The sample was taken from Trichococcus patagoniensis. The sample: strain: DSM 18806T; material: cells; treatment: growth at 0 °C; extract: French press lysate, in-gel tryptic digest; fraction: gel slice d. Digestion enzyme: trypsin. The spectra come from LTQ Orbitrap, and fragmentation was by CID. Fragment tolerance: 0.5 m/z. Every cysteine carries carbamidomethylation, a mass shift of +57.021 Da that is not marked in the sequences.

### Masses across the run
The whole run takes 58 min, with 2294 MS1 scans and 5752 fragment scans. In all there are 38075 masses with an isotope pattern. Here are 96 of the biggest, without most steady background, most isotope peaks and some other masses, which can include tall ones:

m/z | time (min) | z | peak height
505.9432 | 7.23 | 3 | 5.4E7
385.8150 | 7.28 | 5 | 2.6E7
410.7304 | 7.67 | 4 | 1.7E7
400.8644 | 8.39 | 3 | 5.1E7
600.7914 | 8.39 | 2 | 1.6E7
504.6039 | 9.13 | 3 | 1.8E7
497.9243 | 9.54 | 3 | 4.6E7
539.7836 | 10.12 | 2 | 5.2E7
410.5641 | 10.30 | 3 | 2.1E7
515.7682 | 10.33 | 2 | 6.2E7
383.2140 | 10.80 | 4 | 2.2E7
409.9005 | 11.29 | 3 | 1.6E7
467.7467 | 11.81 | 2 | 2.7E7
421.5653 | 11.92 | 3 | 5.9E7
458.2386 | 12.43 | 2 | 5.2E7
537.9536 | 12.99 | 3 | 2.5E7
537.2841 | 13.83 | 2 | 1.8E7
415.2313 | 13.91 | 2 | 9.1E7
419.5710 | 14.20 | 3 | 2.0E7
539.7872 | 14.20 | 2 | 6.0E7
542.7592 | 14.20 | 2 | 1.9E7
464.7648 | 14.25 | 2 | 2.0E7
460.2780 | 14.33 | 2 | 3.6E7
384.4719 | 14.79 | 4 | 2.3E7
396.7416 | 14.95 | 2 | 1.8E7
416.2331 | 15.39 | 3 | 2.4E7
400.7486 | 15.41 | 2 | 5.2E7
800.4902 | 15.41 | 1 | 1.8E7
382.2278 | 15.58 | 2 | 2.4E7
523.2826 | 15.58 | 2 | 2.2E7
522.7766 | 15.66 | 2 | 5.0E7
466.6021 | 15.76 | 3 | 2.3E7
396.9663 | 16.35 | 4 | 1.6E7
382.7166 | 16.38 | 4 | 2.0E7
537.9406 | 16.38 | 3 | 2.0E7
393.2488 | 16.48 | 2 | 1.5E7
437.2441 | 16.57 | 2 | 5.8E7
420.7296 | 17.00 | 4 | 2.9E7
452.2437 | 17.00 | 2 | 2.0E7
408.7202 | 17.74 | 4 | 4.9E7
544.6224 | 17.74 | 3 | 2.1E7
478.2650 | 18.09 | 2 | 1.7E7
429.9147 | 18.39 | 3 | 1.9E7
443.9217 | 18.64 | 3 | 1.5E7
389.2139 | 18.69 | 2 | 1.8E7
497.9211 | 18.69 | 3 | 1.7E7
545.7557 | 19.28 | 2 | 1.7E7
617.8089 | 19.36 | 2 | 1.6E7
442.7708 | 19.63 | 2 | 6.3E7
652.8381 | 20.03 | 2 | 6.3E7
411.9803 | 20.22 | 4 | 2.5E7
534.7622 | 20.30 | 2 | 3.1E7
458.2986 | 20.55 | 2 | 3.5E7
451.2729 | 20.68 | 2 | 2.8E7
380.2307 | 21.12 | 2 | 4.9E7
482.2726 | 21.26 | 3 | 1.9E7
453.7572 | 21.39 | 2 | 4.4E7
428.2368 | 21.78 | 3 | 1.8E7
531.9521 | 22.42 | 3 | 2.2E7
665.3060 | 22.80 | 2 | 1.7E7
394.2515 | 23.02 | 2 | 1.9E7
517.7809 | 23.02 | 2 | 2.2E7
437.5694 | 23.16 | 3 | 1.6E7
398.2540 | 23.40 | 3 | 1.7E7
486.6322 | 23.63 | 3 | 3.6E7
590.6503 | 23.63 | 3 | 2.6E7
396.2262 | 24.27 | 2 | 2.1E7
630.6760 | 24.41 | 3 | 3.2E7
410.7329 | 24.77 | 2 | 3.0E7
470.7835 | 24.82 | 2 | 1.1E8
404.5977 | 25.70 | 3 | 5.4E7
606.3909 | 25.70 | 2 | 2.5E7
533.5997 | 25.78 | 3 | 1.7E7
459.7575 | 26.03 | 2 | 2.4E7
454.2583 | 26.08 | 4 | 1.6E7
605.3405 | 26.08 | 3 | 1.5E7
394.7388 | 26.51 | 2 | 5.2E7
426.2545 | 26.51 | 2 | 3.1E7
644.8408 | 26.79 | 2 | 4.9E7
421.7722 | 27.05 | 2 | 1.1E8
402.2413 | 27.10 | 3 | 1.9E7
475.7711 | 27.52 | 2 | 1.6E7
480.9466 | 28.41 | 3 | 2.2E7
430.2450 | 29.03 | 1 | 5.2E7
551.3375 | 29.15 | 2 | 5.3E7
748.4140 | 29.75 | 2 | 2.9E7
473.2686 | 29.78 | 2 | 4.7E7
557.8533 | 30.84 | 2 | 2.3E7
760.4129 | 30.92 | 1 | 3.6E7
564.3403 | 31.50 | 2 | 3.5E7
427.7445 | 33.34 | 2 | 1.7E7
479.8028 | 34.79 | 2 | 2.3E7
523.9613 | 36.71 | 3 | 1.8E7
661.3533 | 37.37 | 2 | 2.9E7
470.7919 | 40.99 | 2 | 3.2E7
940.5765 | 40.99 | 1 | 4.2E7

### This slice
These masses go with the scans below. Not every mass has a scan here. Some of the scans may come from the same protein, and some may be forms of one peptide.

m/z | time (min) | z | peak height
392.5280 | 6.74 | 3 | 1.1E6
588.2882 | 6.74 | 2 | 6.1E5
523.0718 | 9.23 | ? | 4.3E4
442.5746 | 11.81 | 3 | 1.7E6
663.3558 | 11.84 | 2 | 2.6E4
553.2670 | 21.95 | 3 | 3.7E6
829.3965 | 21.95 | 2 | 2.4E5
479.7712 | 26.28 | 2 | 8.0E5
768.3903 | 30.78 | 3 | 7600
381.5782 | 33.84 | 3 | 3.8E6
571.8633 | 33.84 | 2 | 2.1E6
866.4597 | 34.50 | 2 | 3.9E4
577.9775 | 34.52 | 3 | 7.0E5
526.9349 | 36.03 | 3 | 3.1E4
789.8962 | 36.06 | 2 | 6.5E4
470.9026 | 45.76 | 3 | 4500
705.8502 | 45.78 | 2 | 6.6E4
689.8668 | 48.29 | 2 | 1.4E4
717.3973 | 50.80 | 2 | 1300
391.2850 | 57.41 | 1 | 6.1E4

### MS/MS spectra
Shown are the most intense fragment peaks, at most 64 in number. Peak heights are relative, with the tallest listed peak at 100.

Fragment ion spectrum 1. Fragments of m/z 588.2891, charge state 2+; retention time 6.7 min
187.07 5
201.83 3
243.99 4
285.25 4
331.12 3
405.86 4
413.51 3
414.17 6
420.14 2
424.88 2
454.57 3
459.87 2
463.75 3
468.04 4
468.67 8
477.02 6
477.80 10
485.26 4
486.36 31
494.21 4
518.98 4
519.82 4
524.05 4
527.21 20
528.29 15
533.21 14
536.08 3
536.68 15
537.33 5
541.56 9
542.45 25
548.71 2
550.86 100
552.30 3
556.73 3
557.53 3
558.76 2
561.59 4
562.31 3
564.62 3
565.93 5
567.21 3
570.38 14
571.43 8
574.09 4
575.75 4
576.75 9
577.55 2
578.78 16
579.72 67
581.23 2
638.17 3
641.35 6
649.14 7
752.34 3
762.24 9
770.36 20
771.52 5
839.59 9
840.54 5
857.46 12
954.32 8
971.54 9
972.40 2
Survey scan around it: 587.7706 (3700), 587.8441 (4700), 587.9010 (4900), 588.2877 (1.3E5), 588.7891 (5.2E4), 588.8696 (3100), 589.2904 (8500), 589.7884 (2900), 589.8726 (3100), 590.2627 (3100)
Hits:
- RKEIGGESNEG [very strong]
Protein: Large ribosomal subunit protein uL16 (rplP, A0A2T5IP78)
Assignments: 649.14 (y7), 762.24 (y8), 285.25 (b2), 414.17 (b3), 527.21 (b4), 641.35 (b6), 770.36 (b7), 857.46 (b8), 971.54 (b9), 486.36 (b9^2), 550.86 (b10^2), 187.07 (y2-H2O), 574.09 (y6-H2O), 567.21 (b5-NH3), 752.34 (b7-H2O), 954.32 (b9-NH3), 579.72 (precursor-H2O^2), 771.52 (b7 13C), 972.40 (b9 13C)

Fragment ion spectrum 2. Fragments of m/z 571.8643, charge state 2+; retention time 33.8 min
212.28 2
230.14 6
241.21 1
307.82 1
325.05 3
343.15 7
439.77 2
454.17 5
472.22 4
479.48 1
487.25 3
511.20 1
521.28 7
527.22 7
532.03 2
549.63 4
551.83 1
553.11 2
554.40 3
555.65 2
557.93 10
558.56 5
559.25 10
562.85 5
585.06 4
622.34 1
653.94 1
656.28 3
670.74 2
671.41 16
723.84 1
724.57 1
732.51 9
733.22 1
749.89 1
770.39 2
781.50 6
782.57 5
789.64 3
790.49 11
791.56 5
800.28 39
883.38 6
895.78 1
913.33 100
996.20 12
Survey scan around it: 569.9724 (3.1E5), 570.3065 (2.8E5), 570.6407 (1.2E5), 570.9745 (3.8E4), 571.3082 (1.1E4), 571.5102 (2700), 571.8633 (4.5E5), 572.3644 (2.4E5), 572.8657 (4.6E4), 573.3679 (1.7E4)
Hits:
- TKLEIANILK [very strong]
Protein: Small ribosomal subunit protein uS8 (rpsH, A0A2T5IPA9)
Assignments: 487.25 (y4), 557.93 (y5), 671.41 (y6), 800.28 (y7), 913.33 (y8), 521.28 (y9^2), 230.14 (b2), 343.15 (b3), 472.22 (b4), 585.06 (b5), 656.28 (b6), 883.38 (b8), 996.20 (b9), 325.05 (b3-H2O), 454.17 (b4-H2O), 562.85 (precursor-H2O^2)

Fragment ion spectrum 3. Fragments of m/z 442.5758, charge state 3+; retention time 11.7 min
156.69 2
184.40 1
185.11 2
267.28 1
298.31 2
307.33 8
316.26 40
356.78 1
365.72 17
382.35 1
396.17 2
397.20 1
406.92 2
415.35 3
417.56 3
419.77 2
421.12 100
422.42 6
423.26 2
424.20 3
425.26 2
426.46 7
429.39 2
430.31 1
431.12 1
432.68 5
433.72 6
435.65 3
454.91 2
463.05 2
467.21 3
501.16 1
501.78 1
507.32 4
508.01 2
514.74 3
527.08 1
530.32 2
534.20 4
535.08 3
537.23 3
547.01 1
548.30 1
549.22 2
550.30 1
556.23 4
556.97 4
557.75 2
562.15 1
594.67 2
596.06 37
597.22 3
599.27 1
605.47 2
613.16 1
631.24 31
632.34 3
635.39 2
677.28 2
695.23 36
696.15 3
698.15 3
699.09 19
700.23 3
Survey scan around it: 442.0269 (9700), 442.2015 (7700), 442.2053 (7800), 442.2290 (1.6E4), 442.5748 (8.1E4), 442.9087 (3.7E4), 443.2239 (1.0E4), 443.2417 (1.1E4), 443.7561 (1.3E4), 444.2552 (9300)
Hits:
- HESLEVPASKTK [very strong]
Protein: Small ribosomal subunit protein uS8 (rpsH, A0A2T5IPA9)
Assignments: 534.20 (y5), 631.24 (y6), 316.26 (y6^2), 365.72 (y7^2), 467.21 (b4), 596.06 (b5), 695.23 (b6), 307.33 (y6-H2O^2), 421.12 (y8-H2O^2), 597.22 (b5 13C), 632.34 (y6 13C), 696.15 (b6 13C)

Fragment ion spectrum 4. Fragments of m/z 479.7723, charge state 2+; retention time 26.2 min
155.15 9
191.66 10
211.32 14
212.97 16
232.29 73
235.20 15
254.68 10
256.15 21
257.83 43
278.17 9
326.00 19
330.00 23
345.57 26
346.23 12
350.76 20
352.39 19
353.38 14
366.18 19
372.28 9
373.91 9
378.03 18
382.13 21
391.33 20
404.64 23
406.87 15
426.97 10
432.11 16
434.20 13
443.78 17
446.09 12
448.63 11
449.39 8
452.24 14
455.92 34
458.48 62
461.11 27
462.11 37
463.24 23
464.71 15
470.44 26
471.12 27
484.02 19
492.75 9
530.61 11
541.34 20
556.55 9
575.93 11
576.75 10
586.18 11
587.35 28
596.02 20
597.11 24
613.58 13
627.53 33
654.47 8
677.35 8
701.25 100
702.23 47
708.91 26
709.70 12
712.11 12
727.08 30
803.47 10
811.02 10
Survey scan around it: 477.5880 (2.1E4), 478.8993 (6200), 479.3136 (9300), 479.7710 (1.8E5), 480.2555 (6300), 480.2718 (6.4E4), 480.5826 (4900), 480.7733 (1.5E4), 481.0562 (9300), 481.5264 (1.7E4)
Hits:
- TGVNELLGR [very strong]
Protein: PadR family transcriptional regulator PadR (C8U37_10996, A0A2T5IKI8)
Assignments: 232.29 (y2), 458.48 (y4), 587.35 (y5), 701.25 (y6), 372.28 (b4), 702.23 (y6 13C)

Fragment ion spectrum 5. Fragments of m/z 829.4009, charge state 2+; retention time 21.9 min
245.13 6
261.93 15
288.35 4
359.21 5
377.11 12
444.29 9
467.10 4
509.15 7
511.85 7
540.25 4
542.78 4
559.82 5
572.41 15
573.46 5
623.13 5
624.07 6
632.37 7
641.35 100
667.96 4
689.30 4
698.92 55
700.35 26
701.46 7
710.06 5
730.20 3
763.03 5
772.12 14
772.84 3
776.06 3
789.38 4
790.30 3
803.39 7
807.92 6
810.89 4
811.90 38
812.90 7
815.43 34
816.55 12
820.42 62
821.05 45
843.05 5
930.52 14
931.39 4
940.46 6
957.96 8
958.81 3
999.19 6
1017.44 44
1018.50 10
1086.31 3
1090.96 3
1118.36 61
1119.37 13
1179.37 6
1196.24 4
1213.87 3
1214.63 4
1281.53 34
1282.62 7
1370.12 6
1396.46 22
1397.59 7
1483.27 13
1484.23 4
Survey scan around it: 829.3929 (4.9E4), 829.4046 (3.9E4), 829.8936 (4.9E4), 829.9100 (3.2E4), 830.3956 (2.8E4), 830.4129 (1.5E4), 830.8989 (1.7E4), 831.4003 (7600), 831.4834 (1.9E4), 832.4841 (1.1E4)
Hits:
- NFDYTSDDKQGVIR [very strong]
Protein: Small ribosomal subunit protein uS8 (rpsH, A0A2T5IPA9)
Assignments: 444.29 (y4), 572.41 (y5), 700.35 (y6), 815.43 (y7), 930.52 (y8), 1017.44 (y9), 509.15 (y9^2), 1118.36 (y10), 559.82 (y10^2), 1281.53 (y11), 1396.46 (y12), 698.92 (y12^2), 772.12 (y13^2), 261.93 (b2), 377.11 (b3), 540.25 (b4), 843.05 (b7), 1086.31 (b9), 245.13 (b2-NH3), 359.21 (b3-H2O), 623.13 (b5-H2O), 624.07 (b5-NH3), 710.06 (b6-H2O), 641.35 (b5 or y11^2), 820.42 (precursor-H2O^2), 573.46 (y5 13C), 701.46 (y6 13C), 816.55 (y7 13C), 931.39 (y8 13C), 1018.50 (y9 13C), 1119.37 (y10 13C), 1282.62 (y11 13C), 1397.59 (y12 13C)

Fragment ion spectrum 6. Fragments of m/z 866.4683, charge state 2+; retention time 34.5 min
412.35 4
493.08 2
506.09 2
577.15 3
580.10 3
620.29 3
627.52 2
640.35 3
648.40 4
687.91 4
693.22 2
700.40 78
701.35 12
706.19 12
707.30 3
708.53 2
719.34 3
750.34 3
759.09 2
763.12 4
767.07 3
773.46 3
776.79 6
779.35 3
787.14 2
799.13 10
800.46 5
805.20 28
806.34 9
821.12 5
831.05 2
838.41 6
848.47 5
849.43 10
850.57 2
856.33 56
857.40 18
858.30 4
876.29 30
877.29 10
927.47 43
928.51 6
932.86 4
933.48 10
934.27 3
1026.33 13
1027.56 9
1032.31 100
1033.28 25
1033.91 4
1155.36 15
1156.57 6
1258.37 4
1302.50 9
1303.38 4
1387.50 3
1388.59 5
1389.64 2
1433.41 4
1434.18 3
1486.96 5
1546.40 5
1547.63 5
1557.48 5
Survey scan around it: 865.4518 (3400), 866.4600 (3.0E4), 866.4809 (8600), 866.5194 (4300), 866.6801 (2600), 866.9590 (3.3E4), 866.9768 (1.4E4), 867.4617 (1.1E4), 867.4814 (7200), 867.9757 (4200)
Hits:
- GKIMFEVAGVPEEVAR [very strong]
Protein: Large ribosomal subunit protein uL16 (rplP, A0A2T5IP78)
Assignments: 700.40 (y6), 799.13 (y7), 856.33 (y8), 927.47 (y9), 1026.33 (y10), 1155.36 (y11), 1302.50 (y12), 1433.41 (y13), 577.15 (b5), 706.19 (b6), 805.20 (b7), 876.29 (b8), 933.48 (b9), 1032.31 (b10), 1258.37 (b12), 1387.50 (b13), 1557.48 (b15), 787.14 (b7-H2O), 701.35 (y6 13C), 707.30 (b6 13C), 806.34 (b7 13C), 877.29 (b8 13C), 928.51 (y9 13C), 1033.28 (b10 13C), 1303.38 (y12 13C)

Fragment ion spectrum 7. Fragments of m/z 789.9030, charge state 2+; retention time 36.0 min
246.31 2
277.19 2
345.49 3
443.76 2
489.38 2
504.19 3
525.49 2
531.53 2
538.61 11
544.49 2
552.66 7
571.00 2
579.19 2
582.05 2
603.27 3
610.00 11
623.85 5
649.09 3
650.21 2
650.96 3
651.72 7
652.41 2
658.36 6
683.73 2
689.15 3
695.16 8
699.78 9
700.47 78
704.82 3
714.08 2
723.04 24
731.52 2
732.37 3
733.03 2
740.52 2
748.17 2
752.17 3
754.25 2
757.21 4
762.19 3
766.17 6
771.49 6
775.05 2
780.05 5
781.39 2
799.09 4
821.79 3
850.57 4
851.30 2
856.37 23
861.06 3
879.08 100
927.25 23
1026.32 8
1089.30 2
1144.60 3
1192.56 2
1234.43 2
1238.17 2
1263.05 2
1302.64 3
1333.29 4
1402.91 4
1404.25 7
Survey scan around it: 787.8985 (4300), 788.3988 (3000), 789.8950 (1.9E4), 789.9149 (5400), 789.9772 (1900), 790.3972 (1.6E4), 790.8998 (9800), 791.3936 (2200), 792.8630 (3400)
Compared with scan 6, the neutral mass is about 153.13 Da lighter. The peaks in common include that scan's y6, y7, y8, y9 and y10. Moved by the same mass: scan 6's b8 to 723.04 (b6 here), b9 to 780.05 (b7 here), b10 to 879.08 (b8 here), b13 to 1234.43 (b11 here), b15 to 1404.25 (b13 here).
Hits:
- IM[Dioxidation]FEVAGVPEEVAR [strong]
Protein: Large ribosomal subunit protein uL16 (rplP, A0A2T5IP78)
Assignments: 603.27 (y5), 700.47 (y6), 799.09 (y7), 856.37 (y8), 927.25 (y9), 1026.32 (y10), 651.72 (y12^2), 723.04 (b6), 780.05 (b7), 879.08 (b8), 1234.43 (b11), 1333.29 (b12), 1404.25 (b13), 762.19 (b7-H2O), 861.06 (b8-H2O), 695.16 (a6), 752.17 (a7)

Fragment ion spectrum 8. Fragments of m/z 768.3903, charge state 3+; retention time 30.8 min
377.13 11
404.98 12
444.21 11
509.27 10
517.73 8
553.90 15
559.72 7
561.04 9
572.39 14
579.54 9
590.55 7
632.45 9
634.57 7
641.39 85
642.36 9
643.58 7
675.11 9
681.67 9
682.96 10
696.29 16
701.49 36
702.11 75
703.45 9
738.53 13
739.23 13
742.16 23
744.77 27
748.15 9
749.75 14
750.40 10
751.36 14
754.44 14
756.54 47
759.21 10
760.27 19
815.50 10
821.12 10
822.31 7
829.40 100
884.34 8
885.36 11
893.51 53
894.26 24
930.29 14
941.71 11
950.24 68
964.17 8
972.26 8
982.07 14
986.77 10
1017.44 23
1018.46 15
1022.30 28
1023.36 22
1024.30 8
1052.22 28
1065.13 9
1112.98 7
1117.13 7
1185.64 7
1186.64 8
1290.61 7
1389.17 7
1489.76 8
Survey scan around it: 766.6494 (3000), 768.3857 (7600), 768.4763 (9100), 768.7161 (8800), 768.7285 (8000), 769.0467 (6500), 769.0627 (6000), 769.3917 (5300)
Compared with scan 5, this peptide measures about 645.36 Da heavier. The peaks in common include that scan's y4, y5, y7, y9 and y10^2. Shifted by that mass: that scan's b3 to 1022.30 (b9 here), b4 to 1185.64 (b10 here).
Hits:
- AEGFIKNFDYTSDDKQGVIR [very strong]
Protein: Small ribosomal subunit protein uS8 (rpsH, A0A2T5IPA9)
Assignments: 444.21 (y4), 572.39 (y5), 815.50 (y7), 1017.44 (y9), 559.72 (y10^2), 641.39 (y11^2), 829.40 (y14^2), 893.51 (y15^2), 950.24 (y16^2), 682.96 (y17^3), 1052.22 (y18^2), 702.11 (y18^3), 404.98 (b4), 760.27 (b7), 1022.30 (b9), 1185.64 (b10), 1065.13 (b19^2), 632.45 (y11-H2O^2), 884.34 (y15-H2O^2), 634.57 (b11-H2O^2), 509.27 (y9^2 or y13-H2O^3), 744.77 (b13^2 or y19^3), 930.29 (y8 or b16^2), 1018.46 (y9 13C)

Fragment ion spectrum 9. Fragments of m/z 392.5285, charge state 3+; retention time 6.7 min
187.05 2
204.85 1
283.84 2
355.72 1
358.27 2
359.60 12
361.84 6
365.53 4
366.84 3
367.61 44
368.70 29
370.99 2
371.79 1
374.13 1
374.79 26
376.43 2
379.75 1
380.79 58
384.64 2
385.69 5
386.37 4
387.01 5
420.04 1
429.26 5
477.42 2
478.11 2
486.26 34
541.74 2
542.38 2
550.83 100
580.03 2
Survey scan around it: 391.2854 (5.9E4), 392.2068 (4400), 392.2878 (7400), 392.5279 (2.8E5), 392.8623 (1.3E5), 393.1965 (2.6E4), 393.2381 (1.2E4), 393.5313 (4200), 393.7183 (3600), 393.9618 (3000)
Hits:
- RKEIGGESNEG [strong]
Protein: Large ribosomal subunit protein uL16 (rplP, A0A2T5IP78)
Assignments: 385.69 (b7^2), 429.26 (b8^2), 486.26 (b9^2), 550.83 (b10^2), 367.61 (b10^3), 187.05 (y2-H2O), 477.42 (b9-H2O^2)

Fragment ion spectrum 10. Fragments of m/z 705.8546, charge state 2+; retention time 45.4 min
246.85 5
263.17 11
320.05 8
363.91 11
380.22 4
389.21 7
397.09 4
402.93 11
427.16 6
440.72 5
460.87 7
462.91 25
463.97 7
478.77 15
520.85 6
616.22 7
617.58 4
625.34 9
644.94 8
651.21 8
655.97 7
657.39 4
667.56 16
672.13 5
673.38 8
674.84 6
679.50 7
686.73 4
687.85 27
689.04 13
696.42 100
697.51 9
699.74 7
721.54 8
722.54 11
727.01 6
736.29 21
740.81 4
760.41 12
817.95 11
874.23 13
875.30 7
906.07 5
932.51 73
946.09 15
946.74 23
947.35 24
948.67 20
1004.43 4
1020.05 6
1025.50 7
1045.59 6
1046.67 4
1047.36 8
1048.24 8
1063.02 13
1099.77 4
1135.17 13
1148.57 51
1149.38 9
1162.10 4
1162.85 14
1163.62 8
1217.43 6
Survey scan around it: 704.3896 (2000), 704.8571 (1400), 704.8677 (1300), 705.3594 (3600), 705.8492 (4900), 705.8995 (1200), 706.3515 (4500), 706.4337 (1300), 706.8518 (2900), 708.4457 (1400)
Hits:
- VM[Dioxidation]TDPIADFLTR [strong]
Protein: Small ribosomal subunit protein uS8 (rpsH, A0A2T5IPA9)
Assignments: 389.21 (y3), 651.21 (y5), 722.54 (y6), 932.51 (y8), 1047.36 (y9), 1148.57 (y10), 263.17 (b2), 363.91 (b3), 760.41 (b7), 1004.43 (b9-H2O), 696.42 (precursor-H2O^2), 1149.38 (y10 13C)

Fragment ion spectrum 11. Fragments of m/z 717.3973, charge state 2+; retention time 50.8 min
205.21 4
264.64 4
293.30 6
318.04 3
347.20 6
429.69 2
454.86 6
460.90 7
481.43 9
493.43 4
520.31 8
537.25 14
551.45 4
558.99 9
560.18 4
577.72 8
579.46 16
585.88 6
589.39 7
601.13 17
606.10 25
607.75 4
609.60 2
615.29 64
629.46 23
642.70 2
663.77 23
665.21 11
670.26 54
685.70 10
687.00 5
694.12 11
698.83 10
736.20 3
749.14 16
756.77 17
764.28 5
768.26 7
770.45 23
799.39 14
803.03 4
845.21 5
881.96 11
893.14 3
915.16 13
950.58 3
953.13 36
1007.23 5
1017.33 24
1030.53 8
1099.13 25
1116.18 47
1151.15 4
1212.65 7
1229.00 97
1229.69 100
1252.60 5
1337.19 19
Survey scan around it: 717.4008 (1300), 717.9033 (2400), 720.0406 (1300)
Hits:
- AKNIGGEVLAYIW [very strong]
Protein: Small ribosomal subunit protein uS8 (rpsH, A0A2T5IPA9)
Assignments: 205.21 (y1), 318.04 (y2), 665.21 (y5), 764.28 (y6), 893.14 (y7), 1007.23 (y9), 670.26 (b7), 953.13 (b10), 1116.18 (b11), 558.99 (b11^2), 1229.69 (b12), 615.29 (b12^2), 1212.65 (b12-NH3)

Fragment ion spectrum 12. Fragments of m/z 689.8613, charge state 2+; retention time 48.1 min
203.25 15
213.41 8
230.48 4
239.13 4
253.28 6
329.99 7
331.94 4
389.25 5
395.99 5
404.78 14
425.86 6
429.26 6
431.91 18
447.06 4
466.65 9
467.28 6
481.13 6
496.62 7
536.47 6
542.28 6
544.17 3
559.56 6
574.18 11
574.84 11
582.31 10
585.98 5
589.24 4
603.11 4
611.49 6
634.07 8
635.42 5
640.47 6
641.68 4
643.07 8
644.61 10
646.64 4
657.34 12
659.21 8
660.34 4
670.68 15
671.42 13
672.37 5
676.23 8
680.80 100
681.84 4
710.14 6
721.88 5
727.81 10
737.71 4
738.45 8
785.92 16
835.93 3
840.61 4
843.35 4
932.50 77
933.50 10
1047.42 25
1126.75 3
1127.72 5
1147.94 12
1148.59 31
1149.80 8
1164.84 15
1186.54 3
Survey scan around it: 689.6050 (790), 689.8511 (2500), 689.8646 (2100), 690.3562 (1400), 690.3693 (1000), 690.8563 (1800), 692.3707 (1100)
Relative to scan 10, the neutral mass is about 31.99 Da lighter. The peaks in common include that scan's y3, y8, y9 and y10.
Hits:
- VMTDPIADFLTR [very strong]
Protein: Small ribosomal subunit protein uS8 (rpsH, A0A2T5IPA9)
Assignments: 389.25 (y3), 536.47 (y4), 932.50 (y8), 466.65 (y8^2), 1047.42 (y9), 1148.59 (y10), 574.84 (y10^2), 447.06 (b4), 544.17 (b5), 657.34 (b6), 843.35 (b8), 429.26 (b4-H2O), 1186.54 (b11-H2O), 203.25 (a2), 680.80 (precursor-H2O^2), 933.50 (y8 13C)

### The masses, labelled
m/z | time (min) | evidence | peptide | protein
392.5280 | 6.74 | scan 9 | RKEIGGESNEG | rplP
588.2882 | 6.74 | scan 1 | RKEIGGESNEG | rplP
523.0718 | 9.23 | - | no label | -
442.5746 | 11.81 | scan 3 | HESLEVPASKTK | rpsH
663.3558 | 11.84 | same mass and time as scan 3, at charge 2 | HESLEVPASKTK | rpsH
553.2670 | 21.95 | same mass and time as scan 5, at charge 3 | NFDYTSDDKQGVIR | rpsH
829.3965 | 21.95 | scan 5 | NFDYTSDDKQGVIR | rpsH
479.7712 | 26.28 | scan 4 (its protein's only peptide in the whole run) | TGVNELLGR | PadR family transcriptional regulator PadR (A0A2T5IKI8) (rests on one peptide)
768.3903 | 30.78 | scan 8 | AEGFIKNFDYTSDDKQGVIR | rpsH
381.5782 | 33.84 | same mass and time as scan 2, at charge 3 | TKLEIANILK | rpsH
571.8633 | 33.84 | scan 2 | TKLEIANILK | rpsH
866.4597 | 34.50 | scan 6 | GKIMFEVAGVPEEVAR | rplP
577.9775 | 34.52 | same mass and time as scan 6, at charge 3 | GKIMFEVAGVPEEVAR | rplP
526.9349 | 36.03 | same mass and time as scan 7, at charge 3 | IM[Dioxidation]FEVAGVPEEVAR | rplP
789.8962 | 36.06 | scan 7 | IM[Dioxidation]FEVAGVPEEVAR | rplP
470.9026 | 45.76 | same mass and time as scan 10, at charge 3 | VM[Dioxidation]TDPIADFLTR | rpsH
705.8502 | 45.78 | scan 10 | VM[Dioxidation]TDPIADFLTR | rpsH
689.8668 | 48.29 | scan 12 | VMTDPIADFLTR | rpsH
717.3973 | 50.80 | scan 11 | AKNIGGEVLAYIW | rpsH
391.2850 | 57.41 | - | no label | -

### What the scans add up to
- Scans 1, 6, 7 and 9: 3 peptides of Large ribosomal subunit protein uL16 (rplP, A0A2T5IP78). These scans cover residues 100-115 and 134-144 of its 144 residues.
- Scans 2, 3, 5, 8, 10, 11 and 12: 6 peptides of Small ribosomal subunit protein uS8 (rpsH, A0A2T5IPA9). These scans cover residues 2-13, 22-61 and 120-132 of its 132 residues.